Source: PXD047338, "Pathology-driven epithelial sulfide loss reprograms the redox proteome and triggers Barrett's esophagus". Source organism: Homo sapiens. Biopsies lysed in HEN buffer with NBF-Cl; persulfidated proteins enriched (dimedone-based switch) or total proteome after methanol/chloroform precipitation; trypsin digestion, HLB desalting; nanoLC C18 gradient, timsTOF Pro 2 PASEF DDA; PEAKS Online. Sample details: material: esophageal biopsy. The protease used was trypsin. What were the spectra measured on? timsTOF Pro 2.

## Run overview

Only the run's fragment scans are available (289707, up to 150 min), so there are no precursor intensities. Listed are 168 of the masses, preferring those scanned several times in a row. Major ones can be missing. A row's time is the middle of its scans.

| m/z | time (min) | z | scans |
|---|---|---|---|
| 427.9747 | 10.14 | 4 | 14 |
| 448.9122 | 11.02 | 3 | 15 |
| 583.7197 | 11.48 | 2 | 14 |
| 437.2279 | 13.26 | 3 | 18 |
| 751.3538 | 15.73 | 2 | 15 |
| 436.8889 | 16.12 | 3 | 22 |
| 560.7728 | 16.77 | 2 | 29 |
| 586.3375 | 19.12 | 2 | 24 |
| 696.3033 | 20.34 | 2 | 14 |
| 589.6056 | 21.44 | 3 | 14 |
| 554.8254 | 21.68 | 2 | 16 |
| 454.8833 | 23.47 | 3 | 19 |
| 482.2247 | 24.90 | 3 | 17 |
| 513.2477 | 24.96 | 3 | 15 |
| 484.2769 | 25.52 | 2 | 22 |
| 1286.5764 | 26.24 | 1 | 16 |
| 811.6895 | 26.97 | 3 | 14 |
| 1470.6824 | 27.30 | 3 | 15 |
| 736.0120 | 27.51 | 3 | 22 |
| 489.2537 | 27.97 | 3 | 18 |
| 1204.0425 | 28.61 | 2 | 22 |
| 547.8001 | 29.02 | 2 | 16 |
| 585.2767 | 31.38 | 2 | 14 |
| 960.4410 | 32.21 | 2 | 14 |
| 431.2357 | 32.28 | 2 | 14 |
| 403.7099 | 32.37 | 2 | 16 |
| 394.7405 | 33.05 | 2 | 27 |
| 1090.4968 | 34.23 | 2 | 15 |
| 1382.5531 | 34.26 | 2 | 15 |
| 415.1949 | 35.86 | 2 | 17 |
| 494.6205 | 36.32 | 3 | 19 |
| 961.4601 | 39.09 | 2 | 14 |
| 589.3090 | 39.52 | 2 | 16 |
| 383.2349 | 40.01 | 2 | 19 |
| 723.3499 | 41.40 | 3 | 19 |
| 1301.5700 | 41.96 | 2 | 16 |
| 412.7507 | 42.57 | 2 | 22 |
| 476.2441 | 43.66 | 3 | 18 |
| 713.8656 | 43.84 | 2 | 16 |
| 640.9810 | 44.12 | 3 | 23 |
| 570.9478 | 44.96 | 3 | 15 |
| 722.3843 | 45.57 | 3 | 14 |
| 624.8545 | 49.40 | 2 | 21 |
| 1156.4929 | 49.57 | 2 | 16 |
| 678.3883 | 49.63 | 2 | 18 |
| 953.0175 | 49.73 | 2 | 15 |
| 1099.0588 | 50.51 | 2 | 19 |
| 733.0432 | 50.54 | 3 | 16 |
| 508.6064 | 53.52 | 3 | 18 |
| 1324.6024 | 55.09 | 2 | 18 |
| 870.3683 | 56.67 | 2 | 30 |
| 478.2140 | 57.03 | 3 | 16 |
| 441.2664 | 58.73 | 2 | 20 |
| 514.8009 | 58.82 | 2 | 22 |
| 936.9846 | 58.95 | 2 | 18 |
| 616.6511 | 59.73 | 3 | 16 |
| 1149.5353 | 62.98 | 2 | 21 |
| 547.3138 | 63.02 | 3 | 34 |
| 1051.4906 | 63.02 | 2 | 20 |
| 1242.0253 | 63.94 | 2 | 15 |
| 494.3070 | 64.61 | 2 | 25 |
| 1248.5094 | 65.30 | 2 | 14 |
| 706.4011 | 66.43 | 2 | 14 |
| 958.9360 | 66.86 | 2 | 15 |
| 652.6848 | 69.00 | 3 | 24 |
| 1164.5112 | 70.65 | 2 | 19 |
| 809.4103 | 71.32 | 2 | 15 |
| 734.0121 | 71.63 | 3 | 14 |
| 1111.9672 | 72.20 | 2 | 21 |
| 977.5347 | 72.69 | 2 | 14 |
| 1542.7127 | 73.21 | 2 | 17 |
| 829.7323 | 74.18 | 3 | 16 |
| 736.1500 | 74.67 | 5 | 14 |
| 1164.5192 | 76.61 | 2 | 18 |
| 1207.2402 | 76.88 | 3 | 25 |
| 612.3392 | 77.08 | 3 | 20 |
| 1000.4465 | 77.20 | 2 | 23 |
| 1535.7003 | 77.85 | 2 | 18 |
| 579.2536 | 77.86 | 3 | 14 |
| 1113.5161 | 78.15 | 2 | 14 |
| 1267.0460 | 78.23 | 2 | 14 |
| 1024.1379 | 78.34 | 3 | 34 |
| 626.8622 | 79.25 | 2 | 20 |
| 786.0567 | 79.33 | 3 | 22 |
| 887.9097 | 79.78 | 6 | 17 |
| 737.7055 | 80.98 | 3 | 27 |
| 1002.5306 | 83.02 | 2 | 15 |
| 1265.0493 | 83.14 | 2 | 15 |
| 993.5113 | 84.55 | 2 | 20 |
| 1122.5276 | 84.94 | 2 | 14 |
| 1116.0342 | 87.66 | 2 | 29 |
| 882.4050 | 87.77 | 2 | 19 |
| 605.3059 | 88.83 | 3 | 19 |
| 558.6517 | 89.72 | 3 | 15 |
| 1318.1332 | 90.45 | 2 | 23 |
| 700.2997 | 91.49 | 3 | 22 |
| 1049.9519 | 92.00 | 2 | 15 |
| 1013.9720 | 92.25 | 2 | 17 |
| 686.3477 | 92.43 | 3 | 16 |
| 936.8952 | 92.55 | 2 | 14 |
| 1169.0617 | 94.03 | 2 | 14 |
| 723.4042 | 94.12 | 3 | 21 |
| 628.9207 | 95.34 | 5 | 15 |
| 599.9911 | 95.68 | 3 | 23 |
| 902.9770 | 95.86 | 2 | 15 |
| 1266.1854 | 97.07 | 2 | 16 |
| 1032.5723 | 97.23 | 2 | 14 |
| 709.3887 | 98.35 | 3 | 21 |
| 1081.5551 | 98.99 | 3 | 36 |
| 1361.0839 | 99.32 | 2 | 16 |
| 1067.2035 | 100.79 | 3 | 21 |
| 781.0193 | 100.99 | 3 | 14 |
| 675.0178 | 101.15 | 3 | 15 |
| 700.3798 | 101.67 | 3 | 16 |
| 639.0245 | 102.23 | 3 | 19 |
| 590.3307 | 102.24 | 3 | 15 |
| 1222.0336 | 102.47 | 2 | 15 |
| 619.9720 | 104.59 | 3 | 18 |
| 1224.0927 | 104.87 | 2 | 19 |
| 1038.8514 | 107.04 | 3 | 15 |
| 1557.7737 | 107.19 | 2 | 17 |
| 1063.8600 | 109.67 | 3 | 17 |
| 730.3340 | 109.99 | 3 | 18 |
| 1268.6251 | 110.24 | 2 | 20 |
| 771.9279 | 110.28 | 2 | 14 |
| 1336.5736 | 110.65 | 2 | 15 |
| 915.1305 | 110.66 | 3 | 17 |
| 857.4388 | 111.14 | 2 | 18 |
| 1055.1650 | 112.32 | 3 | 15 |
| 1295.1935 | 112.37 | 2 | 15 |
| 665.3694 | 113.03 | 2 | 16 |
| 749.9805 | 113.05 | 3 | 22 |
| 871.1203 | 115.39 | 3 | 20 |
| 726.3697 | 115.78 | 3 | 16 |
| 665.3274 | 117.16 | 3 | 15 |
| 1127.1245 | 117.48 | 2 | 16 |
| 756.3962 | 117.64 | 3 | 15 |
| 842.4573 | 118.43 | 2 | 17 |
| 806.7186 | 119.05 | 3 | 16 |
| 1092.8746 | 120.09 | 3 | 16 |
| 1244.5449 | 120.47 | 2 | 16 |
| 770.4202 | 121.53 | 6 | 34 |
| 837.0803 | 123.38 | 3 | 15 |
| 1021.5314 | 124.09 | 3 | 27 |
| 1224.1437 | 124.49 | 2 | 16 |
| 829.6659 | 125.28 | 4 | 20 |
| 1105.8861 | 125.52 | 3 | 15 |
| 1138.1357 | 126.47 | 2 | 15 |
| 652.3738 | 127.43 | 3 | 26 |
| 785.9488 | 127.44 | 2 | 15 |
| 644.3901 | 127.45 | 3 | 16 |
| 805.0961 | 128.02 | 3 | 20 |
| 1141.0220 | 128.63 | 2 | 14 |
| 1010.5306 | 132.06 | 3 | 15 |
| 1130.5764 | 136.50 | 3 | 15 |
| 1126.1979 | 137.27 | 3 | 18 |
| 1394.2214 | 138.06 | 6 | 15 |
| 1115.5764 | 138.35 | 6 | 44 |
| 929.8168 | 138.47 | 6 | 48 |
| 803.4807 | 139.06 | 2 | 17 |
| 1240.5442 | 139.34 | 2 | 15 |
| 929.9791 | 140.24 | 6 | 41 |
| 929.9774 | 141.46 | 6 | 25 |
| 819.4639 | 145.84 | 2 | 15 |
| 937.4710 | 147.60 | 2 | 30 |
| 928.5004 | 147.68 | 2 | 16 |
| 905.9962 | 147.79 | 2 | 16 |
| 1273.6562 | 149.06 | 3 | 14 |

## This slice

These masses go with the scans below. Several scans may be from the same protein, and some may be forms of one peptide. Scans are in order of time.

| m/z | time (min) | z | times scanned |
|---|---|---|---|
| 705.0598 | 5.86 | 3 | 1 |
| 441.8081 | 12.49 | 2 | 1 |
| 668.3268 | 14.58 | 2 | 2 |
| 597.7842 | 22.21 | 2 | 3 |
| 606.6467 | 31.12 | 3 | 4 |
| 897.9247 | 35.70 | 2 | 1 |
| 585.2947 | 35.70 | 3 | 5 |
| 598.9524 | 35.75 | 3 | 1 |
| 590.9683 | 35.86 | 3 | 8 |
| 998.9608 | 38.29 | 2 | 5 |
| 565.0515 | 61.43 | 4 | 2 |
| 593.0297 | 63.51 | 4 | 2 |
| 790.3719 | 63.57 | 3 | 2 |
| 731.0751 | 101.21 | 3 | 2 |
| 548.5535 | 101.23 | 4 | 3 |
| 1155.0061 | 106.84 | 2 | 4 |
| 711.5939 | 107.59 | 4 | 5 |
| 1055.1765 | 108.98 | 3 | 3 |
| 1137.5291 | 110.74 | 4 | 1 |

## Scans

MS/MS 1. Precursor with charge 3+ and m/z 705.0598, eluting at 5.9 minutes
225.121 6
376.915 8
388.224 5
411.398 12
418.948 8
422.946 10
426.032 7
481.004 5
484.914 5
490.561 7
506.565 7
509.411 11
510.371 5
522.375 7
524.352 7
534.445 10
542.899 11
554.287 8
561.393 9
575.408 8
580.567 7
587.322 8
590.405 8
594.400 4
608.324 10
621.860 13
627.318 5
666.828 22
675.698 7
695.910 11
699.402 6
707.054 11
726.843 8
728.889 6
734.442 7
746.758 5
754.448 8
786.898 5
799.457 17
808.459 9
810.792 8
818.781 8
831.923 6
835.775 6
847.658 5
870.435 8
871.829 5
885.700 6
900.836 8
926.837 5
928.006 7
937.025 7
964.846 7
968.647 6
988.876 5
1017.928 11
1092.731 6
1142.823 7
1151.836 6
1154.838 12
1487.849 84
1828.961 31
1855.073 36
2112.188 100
Possible identities:
  IQQQQPPPGEKKPKPEKR, highly likely, 90%
Protein: Valine--tRNA ligase (VARS1, P26640)
Ions assigned: 754.448 -> y6; 695.910 -> y12++; 1487.849 -> y13; 808.459 -> y14++; 728.889 -> b13++; 799.457 -> y14-H2O++; 928.006 -> y16-NH3++; 225.121 -> b2-NH3

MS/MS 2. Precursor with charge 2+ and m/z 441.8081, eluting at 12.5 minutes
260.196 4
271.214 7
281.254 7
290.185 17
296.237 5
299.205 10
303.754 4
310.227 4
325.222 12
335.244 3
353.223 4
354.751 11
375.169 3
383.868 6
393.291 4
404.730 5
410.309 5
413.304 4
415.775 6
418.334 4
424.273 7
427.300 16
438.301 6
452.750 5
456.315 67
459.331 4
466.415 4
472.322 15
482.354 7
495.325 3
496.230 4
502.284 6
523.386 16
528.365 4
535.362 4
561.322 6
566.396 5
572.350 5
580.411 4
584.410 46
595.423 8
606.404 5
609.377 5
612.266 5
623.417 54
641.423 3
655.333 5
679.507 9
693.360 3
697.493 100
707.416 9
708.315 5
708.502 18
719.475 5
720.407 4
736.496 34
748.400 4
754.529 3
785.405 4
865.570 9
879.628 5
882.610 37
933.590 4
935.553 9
Possible identities:
  GKLKPVIK, highly likely, 90%
Protein: Protein disulfide-isomerase A4 (PDIA4, P13667)
Ions assigned: 260.196 -> y2; 456.315 -> y4; 584.410 -> y5; 697.493 -> y6; 413.304 -> y7++; 299.205 -> b3; 427.300 -> b4; 623.417 -> b6; 736.496 -> b7; 606.404 -> b6-NH3; 719.475 -> b7-NH3; 271.214 -> a3; 595.423 -> a6; 882.610 -> parent; 325.222 -> KPV internal

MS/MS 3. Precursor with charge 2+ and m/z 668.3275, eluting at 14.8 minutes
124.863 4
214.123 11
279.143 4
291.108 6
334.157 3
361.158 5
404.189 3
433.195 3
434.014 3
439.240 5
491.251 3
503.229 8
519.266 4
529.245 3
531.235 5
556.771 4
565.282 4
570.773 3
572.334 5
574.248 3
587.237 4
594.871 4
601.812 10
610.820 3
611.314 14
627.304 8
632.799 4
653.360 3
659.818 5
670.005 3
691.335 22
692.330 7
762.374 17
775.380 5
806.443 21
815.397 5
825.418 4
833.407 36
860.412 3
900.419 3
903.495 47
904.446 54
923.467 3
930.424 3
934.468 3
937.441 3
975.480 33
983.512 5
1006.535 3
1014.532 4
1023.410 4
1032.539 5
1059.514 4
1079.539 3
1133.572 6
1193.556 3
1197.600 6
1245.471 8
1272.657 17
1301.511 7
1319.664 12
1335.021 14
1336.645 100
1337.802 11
Possible identities:
  AAAM(+15.99)AAAAAETSQR, highly likely, 90%
Protein: NEDD4 family-interacting protein 2 (NDFIP2, Q9NV92)
Ions assigned: 491.251 -> y4; 691.335 -> y6; 762.374 -> y7; 833.407 -> y8; 904.446 -> y9; 975.480 -> y10; 1193.556 -> y12; 632.799 -> y13++; 361.158 -> b4; 503.229 -> b6; 815.397 -> y8-H2O

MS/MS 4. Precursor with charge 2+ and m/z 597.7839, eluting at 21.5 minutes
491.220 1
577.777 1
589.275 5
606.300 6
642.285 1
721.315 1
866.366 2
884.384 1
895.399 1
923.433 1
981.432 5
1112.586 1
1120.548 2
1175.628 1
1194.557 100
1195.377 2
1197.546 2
Possible identities:
  GRPYDYNGPR, almost certain, 99%
Protein: Protein disulfide-isomerase A4 (PDIA4, P13667)
Ions assigned: 606.300 -> y5; 721.315 -> y6; 884.384 -> y7; 981.432 -> y8; 491.220 -> y8++; 589.275 -> b5; 866.366 -> b7; 1194.557 -> parent

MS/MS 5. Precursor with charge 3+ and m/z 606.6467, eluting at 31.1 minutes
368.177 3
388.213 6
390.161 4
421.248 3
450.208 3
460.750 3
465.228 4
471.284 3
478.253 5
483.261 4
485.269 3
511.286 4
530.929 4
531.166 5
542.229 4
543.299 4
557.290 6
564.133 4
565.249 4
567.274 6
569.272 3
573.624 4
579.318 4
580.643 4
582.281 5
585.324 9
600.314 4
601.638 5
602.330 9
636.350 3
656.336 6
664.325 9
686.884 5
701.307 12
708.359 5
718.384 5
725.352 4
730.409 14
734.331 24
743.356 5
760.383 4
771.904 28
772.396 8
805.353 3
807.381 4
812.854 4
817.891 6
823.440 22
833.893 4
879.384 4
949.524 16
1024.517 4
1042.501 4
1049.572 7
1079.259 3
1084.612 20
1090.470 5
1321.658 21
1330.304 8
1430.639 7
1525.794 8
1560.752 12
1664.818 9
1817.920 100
Possible identities:
  M(+15.99)KLTEDPEKQTLPGSK, highly likely, 90%
Protein: Nicotinate phosphoribosyltransferase (NAPRT, Q6XQN6)
Ions assigned: 388.213 -> y4; 730.409 -> y7; 1084.612 -> y10; 600.314 -> y11++; 771.904 -> y14++; 734.331 -> b6; 585.324 -> y6-NH3; 421.248 -> y8-NH3++; 485.269 -> y9-H2O++; 656.336 -> y12-NH3++; 1525.794 -> y14-NH3; 1817.920 -> parent

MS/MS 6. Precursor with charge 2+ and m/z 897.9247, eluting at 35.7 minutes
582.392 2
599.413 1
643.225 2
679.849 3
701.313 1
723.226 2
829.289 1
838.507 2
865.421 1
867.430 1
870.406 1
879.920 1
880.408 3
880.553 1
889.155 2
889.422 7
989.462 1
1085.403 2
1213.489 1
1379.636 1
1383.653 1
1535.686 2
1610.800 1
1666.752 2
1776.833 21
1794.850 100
Possible identities:
  KIQVLQQQADDAEER and an aluminium ion in place of three protons (+23.958 Da), position not fixed by the fragments, about even, 40%
  something unlisted, about even, 60%
Protein: Isoform 2 of Tropomyosin alpha-3 chain (TPM3, P06753-2) (or a close relative), if the peptide is right
Ions assigned: 643.225 -> y5; 829.289 -> y7; 1085.403 -> y9; 1666.752 -> y14; 582.392 -> b5; 838.507 -> b7; 889.422 -> parent-NH3++; 1794.850 -> parent

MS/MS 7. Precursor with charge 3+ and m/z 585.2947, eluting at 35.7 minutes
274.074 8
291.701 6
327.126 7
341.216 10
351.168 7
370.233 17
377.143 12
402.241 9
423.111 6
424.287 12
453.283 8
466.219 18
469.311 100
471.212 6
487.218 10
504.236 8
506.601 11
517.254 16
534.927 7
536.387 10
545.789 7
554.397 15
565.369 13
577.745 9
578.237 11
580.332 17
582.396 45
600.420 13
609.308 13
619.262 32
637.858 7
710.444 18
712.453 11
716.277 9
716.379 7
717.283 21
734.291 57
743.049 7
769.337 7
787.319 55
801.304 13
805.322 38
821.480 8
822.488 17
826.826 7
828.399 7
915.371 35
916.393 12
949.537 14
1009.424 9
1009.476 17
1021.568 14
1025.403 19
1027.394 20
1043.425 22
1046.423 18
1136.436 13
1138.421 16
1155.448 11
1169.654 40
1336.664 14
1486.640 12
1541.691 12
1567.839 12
Possible identities:
  KIQVLQQ(-17.03)QADDAEER, more likely than not, 65%
  KIQVLQQQ(-17.03)ADDAEER, less likely, 5%
  something unlisted, less likely, 30%
The site of the modification is ambiguous.
Protein: Isoform 2 of Tropomyosin alpha-3 chain (TPM3, P06753-2) (or a close relative), if the peptide is right
Ions assigned for the leading candidate: 504.236 -> y4; 619.262 -> y5; 734.291 -> y6; 805.322 -> y7; 469.311 -> b4; 582.396 -> b5; 291.701 -> b5++; 710.444 -> b6; 821.480 -> b7; 949.537 -> b8; 487.218 -> y4-NH3; 716.277 -> y6-H2O; 787.319 -> y7-H2O; 915.371 -> y8-H2O; 1027.394 -> y9-NH3; 1155.448 -> y10-NH3; 577.745 -> y10-H2O++; 578.237 -> y10-NH3++; 565.369 -> b5-NH3; 402.241 -> b7-H2O++; 554.397 -> a5; 341.216 -> IQV internal

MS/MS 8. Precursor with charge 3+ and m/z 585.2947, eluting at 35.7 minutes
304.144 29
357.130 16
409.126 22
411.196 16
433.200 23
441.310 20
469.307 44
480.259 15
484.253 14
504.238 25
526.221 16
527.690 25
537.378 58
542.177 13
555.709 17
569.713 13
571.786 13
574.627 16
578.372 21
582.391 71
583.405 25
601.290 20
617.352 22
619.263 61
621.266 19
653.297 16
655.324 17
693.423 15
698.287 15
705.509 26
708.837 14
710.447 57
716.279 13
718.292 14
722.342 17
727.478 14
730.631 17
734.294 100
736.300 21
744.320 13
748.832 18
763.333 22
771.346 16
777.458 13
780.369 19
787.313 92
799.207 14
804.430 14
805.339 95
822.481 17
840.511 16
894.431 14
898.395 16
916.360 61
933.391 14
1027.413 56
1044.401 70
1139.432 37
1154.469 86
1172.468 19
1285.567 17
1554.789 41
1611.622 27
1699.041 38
Possible identities:
  KIQVLQQ(-17.03)QADDAEER, about even, 40%
  KIQVLQQQ(-17.03)ADDAEER, less likely, 30%
  something unlisted, less likely, 30%
The site of the modification is ambiguous.
Protein: Isoform 2 of Tropomyosin alpha-3 chain (TPM3, P06753-2) (or a close relative), if the peptide is right
Ions assigned for the leading candidate: 433.200 -> y3; 504.238 -> y4; 619.263 -> y5; 734.294 -> y6; 805.339 -> y7; 933.391 -> y8; 1044.401 -> y9; 1172.468 -> y10; 1285.567 -> y11; 469.307 -> b4; 582.391 -> b5; 710.447 -> b6; 716.279 -> y6-H2O; 787.313 -> y7-H2O; 916.360 -> y8-NH3; 1027.413 -> y9-NH3; 1154.469 -> y10-H2O; 693.423 -> b6-NH3

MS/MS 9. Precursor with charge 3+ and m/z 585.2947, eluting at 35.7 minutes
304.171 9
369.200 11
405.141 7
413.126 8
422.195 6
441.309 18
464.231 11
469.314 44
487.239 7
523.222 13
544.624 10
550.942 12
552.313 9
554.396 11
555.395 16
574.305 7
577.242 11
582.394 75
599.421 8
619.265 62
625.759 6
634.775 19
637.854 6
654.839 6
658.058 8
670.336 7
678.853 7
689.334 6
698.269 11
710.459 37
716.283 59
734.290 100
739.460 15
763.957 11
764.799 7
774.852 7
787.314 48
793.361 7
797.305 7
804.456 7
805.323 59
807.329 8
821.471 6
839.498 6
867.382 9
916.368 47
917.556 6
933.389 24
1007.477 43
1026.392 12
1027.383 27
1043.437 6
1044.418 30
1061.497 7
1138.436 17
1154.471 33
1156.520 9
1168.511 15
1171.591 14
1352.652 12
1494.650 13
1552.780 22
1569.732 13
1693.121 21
Possible identities:
  KIQVLQQ(-17.03)QADDAEER, more likely than not, 75%
  something unlisted, less likely, 25%
Protein: Isoform 2 of Tropomyosin alpha-3 chain (TPM3, P06753-2) (or a close relative), if the peptide is right
Ions assigned: 619.265 -> y5; 734.290 -> y6; 805.323 -> y7; 933.389 -> y8; 1044.418 -> y9; 469.314 -> b4; 582.394 -> b5; 710.459 -> b6; 716.283 -> y6-H2O; 787.314 -> y7-H2O; 916.368 -> y8-NH3; 1026.392 -> y9-H2O; 1027.383 -> y9-NH3; 1154.471 -> y10-H2O; 634.775 -> y11-NH3++; 804.456 -> b7-NH3; 554.396 -> a5

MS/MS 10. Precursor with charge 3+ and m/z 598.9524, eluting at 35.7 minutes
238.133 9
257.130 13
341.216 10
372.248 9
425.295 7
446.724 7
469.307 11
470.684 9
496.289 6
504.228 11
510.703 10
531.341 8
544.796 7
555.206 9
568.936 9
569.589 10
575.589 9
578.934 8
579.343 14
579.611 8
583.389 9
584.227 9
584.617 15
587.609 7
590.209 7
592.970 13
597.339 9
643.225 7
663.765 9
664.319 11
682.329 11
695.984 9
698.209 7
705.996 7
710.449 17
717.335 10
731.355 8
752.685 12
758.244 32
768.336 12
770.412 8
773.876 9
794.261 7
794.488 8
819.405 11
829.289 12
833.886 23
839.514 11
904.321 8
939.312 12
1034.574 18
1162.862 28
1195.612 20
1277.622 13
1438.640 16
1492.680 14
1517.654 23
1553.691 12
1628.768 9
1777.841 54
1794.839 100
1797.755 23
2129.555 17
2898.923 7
Possible identities:
  KIQVLQQQADDAEER, carrying an aluminium ion in place of three protons (+23.958 Da) at an undetermined site, about even, 40%
  something unlisted, about even, 60%
Protein: Isoform 2 of Tropomyosin alpha-3 chain (TPM3, P06753-2) (or a close relative), if the peptide is right
Ions assigned: 643.225 -> y5; 758.244 -> y6; 829.289 -> y7; 1553.691 -> y13; 833.886 -> y14++; 469.307 -> b4; 710.449 -> b6; 768.336 -> y13-H2O++

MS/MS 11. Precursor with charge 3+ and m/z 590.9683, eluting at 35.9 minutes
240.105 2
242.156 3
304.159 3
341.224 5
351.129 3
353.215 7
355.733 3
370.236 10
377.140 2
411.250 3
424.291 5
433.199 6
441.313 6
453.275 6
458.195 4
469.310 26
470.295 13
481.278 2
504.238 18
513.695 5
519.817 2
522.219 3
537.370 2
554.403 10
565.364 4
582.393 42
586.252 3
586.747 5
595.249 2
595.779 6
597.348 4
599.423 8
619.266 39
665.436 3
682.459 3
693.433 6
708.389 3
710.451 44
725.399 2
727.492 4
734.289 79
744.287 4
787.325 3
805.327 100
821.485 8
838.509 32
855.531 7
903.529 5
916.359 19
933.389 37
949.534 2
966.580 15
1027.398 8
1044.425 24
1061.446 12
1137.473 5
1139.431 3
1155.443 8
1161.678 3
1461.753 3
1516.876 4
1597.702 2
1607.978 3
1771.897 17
Possible identities:
  KIQVLQQQADDAEER, almost certain, 99%
Protein: Isoform 2 of Tropomyosin alpha-3 chain (TPM3, P06753-2) (or a close relative)
Ions assigned: 304.159 -> y2; 433.199 -> y3; 504.238 -> y4; 619.266 -> y5; 734.289 -> y6; 805.327 -> y7; 933.389 -> y8; 1061.446 -> y9; 595.249 -> y10++; 469.310 -> b4; 582.393 -> b5; 710.451 -> b6; 355.733 -> b6++; 838.509 -> b7; 787.325 -> y7-H2O; 916.359 -> y8-NH3; 458.195 -> y8-H2O++; 1044.425 -> y9-NH3; 522.219 -> y9-H2O++; 586.252 -> y10-H2O++; 586.747 -> y10-NH3++; 353.215 -> b3-NH3; 565.364 -> b5-NH3; 693.433 -> b6-NH3; 821.485 -> b7-NH3; 411.250 -> b7-NH3++; 949.534 -> b8-NH3; 441.313 -> a4; 554.403 -> a5; 682.459 -> a6

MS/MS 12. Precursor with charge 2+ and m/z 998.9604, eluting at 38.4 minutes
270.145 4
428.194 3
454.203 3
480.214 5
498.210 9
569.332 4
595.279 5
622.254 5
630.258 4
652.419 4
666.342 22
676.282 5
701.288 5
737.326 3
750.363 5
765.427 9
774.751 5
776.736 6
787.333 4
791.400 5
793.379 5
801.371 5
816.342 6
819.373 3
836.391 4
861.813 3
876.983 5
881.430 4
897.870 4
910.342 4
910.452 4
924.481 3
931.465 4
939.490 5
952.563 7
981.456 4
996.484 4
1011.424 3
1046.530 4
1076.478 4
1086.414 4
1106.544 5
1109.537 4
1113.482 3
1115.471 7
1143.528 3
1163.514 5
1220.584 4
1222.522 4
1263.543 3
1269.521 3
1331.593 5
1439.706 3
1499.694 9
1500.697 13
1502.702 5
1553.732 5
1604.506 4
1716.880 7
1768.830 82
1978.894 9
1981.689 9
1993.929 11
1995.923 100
Possible identities:
  NNPATPSTAM(+15.99)GSSVPYSTAK, highly likely, 90%
Protein: Nuclear pore complex protein Nup214 (NUP214, P35658)
Ions assigned: 666.342 -> y6; 996.484 -> y10; 1143.528 -> y11; 1499.694 -> y15; 750.363 -> y15++; 836.391 -> y17++; 1768.830 -> y18; 595.279 -> b6; 1331.593 -> b14; 480.214 -> b5-H2O; 270.145 -> PAT internal; 1500.697 -> y15 isotope

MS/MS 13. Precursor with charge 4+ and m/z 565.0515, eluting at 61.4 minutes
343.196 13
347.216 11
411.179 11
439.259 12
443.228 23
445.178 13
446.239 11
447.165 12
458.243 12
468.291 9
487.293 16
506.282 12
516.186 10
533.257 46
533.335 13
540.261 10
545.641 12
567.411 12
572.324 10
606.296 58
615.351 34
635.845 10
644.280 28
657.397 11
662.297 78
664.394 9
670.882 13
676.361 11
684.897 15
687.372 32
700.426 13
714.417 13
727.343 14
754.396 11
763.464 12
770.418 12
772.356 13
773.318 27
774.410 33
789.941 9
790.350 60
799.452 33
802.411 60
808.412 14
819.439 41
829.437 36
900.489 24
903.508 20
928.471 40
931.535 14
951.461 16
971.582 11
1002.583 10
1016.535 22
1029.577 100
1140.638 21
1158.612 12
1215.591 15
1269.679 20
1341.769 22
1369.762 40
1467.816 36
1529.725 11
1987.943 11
Possible identities:
  RAASGYPVKVPLEVQEADEAK, highly likely, 90%
Protein: Valine--tRNA ligase (VARS1, P26640)
Ions assigned: 533.257 -> y5; 662.297 -> y6; 790.350 -> y7; 443.228 -> b5; 606.296 -> b6; 802.411 -> b8; 1029.577 -> b10; 684.897 -> b13++; 1467.816 -> b14; 644.280 -> y6-H2O; 772.356 -> y7-H2O; 773.318 -> y7-NH3; 506.282 -> b10-H2O++; 676.361 -> b13-NH3++; 789.941 -> b15-NH3++

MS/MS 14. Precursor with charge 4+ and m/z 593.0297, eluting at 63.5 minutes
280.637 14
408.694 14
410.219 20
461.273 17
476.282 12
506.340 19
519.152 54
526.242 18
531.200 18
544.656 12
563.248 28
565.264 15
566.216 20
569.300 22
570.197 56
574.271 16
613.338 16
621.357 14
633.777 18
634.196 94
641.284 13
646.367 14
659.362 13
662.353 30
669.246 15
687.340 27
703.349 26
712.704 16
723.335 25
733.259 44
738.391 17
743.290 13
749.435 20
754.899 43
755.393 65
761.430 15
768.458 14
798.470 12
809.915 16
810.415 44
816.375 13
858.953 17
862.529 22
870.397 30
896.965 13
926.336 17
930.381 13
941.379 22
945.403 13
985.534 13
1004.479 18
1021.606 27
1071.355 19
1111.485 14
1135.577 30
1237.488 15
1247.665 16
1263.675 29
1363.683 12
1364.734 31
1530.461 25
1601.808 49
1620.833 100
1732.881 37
Possible identities:
  SHM(+15.99)M(+15.99)DVQGSTQDSAIKDFVLK, highly likely, 90%
Protein: Protein disulfide-isomerase A4 (PDIA4, P13667)
Ions assigned: 506.340 -> y4; 621.357 -> y5; 862.529 -> y7; 1263.675 -> y11; 1364.734 -> y12; 754.899 -> y14++; 634.196 -> b5; 733.259 -> b6; 809.915 -> y15-H2O++; 810.415 -> y15-NH3++; 570.197 -> b5-CH4SO; 941.379 -> b9-CH4SO

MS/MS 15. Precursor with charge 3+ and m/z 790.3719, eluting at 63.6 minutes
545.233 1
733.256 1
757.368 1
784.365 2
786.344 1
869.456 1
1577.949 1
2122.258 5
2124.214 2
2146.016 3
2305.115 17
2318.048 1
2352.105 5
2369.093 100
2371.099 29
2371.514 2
Possible identities:
  SHM(+15.99)M(+15.99)DVQGSTQDSAIKDFVLK, about even, 60%
  something unlisted, about even, 40%
Protein: Protein disulfide-isomerase A4 (PDIA4, P13667), if the peptide is right
Ions assigned: 733.256 -> b6; 784.365 -> parent-H2O+++

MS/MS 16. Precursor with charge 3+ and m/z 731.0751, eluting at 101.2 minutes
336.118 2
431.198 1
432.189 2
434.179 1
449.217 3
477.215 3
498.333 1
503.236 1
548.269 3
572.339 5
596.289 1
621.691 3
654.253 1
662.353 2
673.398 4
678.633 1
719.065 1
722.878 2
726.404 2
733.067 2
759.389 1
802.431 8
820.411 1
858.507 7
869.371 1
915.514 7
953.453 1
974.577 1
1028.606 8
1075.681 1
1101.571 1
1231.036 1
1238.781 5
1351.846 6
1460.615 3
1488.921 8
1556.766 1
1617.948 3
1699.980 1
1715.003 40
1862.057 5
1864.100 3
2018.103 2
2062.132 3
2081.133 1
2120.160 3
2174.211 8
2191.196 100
Possible identities:
  AGSNFPEHIFPALVGRPIIR, highly likely, 90%
Protein: Actin-related protein 2 (ACTR2, P61160)
Ions assigned: 498.333 -> y4; 1238.781 -> y11; 1351.846 -> y12; 1488.921 -> y13; 1617.948 -> y14; 1715.003 -> y15; 1862.057 -> y16; 2120.160 -> y19; 477.215 -> b5; 953.453 -> b9; 2191.196 -> parent

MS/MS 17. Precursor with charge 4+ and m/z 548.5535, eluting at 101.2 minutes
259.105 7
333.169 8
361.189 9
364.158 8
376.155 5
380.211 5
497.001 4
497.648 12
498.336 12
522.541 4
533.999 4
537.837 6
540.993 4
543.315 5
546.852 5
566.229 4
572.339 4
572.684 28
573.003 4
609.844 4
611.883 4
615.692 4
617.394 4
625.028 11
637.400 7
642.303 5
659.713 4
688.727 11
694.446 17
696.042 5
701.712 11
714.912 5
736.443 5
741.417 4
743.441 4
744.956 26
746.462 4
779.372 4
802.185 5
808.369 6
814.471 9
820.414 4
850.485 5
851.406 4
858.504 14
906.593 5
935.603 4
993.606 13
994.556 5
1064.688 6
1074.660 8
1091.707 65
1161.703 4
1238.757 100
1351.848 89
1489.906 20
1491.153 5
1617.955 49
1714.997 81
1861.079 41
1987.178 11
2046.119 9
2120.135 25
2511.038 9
Same neutral mass as scan 16, at another charge and at about the same time. Shared peaks include scan 16's y4, y11, y12, y14, y15 and y19.
Possible identities:
  AGSNFPEHIFPALVGRPIIR, highly likely, 90%
Protein: Actin-related protein 2 (ACTR2, P61160)
Ions assigned: 498.336 -> y4; 1091.707 -> y10; 1238.757 -> y11; 1351.848 -> y12; 744.956 -> y13++; 1617.955 -> y14; 1714.997 -> y15; 572.339 -> y15+++; 2120.135 -> y19; 637.400 -> y5-NH3; 906.593 -> y8-NH3; 1074.660 -> y10-NH3; 537.837 -> y10-NH3++; 736.443 -> y13-NH3++; 2046.119 -> y18-NH3; 364.158 -> PEH internal

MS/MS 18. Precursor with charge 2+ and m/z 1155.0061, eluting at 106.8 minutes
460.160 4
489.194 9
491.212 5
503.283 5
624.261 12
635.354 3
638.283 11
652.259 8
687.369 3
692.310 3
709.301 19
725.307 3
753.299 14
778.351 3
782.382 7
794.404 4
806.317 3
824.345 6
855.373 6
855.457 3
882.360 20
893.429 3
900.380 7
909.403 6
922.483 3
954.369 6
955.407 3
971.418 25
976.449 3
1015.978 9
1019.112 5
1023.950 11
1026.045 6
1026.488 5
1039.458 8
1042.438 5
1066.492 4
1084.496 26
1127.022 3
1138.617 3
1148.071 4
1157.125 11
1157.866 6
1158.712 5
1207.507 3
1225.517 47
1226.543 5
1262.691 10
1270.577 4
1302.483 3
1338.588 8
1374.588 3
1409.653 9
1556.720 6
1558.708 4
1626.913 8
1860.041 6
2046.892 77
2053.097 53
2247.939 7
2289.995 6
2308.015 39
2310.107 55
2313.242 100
Possible identities:
  DFPEYTFAIADEEDYAGEVK, highly likely, 90%
Protein: Protein disulfide-isomerase A4 (PDIA4, P13667)
Ions assigned: 503.283 -> y5; 1039.458 -> y9; 1225.517 -> y11; 1338.588 -> y12; 1409.653 -> y13; 1556.720 -> y14; 2046.892 -> y18; 1023.950 -> y18++; 489.194 -> b4; 652.259 -> b5; 753.299 -> b6; 900.380 -> b7; 971.418 -> b8; 1084.496 -> b9; 1270.577 -> b11; 1207.507 -> y11-H2O; 882.360 -> b7-H2O; 1066.492 -> b9-H2O; 624.261 -> a5; 725.307 -> a6; 491.212 -> PEYT internal; 638.283 -> PEYTF internal

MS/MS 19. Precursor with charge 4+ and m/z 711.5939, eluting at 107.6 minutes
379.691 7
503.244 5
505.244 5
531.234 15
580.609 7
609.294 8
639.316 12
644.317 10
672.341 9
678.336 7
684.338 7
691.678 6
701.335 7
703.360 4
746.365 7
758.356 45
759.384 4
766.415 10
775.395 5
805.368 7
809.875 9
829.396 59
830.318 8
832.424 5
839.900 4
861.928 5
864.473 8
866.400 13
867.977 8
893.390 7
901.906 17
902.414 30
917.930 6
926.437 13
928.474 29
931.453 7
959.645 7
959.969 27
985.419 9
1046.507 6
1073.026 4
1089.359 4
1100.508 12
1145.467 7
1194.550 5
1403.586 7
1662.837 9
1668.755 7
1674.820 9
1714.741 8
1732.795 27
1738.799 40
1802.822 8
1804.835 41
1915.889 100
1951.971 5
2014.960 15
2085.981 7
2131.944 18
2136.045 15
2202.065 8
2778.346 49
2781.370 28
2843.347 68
Possible identities:
  HM(+15.99)VFLGGAVLADIM(+31.99)KDKDNFWMTR, less likely, 15%
  HM(+15.99)VFLGGAVLADIMKDKDNFWM(+31.99)TR, less likely, 15%
  HM(+15.99)VFLGGAVLADIMKDKDNFW(+31.99)MTR, less likely, 10%
  something unlisted, about even, 60%
The site of the modification is ambiguous.
Protein: Actin-related protein 2 (ACTR2, P61160), if the peptide is right
Ions assigned for the leading candidate: 866.400 -> y13++; 1802.822 -> y14; 901.906 -> y14++; 1915.889 -> y15; 639.316 -> y15+++; 2014.960 -> y16; 672.341 -> y16+++; 2085.981 -> y17; 1100.508 -> y19++; 531.234 -> b4; 644.317 -> b5; 701.335 -> b6; 758.356 -> b7; 379.691 -> b7++; 829.396 -> b8; 928.474 -> b9; 1194.550 -> y9-H2O; 1714.741 -> y13-NH3; 893.390 -> y14-NH3++; 2843.347 -> parent; 902.414 -> y14++ isotope

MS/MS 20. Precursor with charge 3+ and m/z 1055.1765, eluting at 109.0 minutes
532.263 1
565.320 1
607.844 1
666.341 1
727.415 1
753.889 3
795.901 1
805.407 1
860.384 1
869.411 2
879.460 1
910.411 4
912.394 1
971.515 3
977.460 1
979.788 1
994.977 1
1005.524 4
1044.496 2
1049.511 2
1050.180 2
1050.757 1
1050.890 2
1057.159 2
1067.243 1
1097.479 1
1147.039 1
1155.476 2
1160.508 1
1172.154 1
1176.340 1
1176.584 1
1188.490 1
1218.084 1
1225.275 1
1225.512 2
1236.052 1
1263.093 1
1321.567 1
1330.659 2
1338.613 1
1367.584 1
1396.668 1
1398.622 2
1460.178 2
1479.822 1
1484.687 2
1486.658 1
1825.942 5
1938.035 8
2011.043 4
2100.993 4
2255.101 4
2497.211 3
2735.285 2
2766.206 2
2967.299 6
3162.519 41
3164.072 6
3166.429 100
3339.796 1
Compared with scan 18, the neutral mass is about 854.51 Da heavier. Shared peaks include scan 18's y11 and y12. Moved by the same mass: that scan's b8 to 1825.942 (b16 here).
Possible identities:
  SKVLEVAKDFPEYTFAIADEEDYAGEVK, highly likely, 90%
Protein: Protein disulfide-isomerase A4 (PDIA4, P13667)
Ions assigned: 666.341 -> y6; 910.411 -> y8; 1225.512 -> y11; 1338.613 -> y12; 1097.479 -> y19++; 607.844 -> b11++; 753.889 -> b13++; 1825.942 -> b16; 1005.524 -> b18++; 1321.567 -> y12-NH3; 795.901 -> b14-NH3++; 1049.511 -> parent-NH3+++

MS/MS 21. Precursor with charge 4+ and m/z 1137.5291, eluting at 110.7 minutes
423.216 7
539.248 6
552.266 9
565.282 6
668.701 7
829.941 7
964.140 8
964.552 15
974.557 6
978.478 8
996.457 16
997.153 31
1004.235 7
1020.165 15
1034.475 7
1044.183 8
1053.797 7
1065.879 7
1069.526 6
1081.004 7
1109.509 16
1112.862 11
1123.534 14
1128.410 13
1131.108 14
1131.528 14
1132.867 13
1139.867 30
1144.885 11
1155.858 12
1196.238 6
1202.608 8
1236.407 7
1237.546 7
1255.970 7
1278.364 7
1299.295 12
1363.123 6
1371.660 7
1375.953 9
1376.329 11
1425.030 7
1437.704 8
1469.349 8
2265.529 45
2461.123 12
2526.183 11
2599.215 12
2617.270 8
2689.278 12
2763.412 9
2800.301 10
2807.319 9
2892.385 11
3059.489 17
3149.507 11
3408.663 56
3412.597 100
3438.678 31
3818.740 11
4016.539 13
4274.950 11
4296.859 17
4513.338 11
Possible identities:
  SGINPFDSQEAKPYKNDPEILAM(+15.99)TNLVSAYQNNDITEFEK, about even, 60%
  something unlisted, about even, 40%
Protein: COP9 signalosome complex subunit 2 (COPS2, P61201), if the peptide is right
Ions assigned: 423.216 -> y3; 552.266 -> y4; 1109.509 -> y9; 1237.546 -> y10; 1371.660 -> b13; 964.140 -> b26+++; 997.153 -> b27+++; 3438.678 -> b31; 3059.489 -> b28-NH3

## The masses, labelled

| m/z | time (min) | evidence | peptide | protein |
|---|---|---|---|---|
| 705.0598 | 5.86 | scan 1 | IQQQQPPPGEKKPKPEKR | VARS1 |
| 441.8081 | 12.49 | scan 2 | GKLKPVIK | PDIA4 |
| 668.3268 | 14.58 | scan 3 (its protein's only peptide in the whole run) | AAAM(+15.99)AAAAAETSQR | NDFIP2 (rests on one peptide) |
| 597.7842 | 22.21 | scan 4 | GRPYDYNGPR | PDIA4 |
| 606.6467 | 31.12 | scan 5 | M(+15.99)KLTEDPEKQTLPGSK | NAPRT |
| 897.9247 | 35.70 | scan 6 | KIQVLQQQADDAEER with an aluminium ion in place of three protons (+23.958 Da); the site is not settled (only a guess) | TPM3 (or a close relative), if the peptide is right |
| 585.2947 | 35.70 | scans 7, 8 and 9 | KIQVLQQ(-17.03)QADDAEER (uncertain) | TPM3 (or a close relative), if the peptide is right |
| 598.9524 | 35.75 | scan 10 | KIQVLQQQADDAEER with an aluminium ion in place of three protons (+23.958 Da); the site is not settled (only a guess) | TPM3 (or a close relative), if the peptide is right |
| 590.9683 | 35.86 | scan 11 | KIQVLQQQADDAEER | TPM3 (or a close relative) |
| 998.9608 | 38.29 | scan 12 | NNPATPSTAM(+15.99)GSSVPYSTAK | NUP214 |
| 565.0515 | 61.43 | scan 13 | RAASGYPVKVPLEVQEADEAK | VARS1 |
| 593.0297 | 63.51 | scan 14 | SHM(+15.99)M(+15.99)DVQGSTQDSAIKDFVLK | PDIA4 |
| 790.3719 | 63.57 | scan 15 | SHM(+15.99)M(+15.99)DVQGSTQDSAIKDFVLK (uncertain) | PDIA4, if the peptide is right |
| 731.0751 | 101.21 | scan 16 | AGSNFPEHIFPALVGRPIIR | ACTR2 |
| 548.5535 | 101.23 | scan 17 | AGSNFPEHIFPALVGRPIIR | ACTR2 |
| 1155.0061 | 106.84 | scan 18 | DFPEYTFAIADEEDYAGEVK | PDIA4 |
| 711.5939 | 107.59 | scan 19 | HM(+15.99)VFLGGAVLADIM(+31.99)KDKDNFWMTR (only a guess) | ACTR2, if the peptide is right |
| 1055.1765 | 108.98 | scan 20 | SKVLEVAKDFPEYTFAIADEEDYAGEVK | PDIA4 |
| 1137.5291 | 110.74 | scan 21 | SGINPFDSQEAKPYKNDPEILAM(+15.99)TNLVSAYQNNDITEFEK (uncertain) | COPS2, if the peptide is right |

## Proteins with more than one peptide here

- Scans 1 and 13: 2 peptides of Valine--tRNA ligase (VARS1, P26640). These scans cover residues 253-270 and 1222-1242 of its 1264 residues.
- Scans 2, 4, 14, 18 and 20: 5 peptides of Protein disulfide-isomerase A4 (PDIA4, P13667). These scans cover residues 261-270, 371-391, 436-463 and 508-515 of its 645 residues. Scan 15 may belong here too.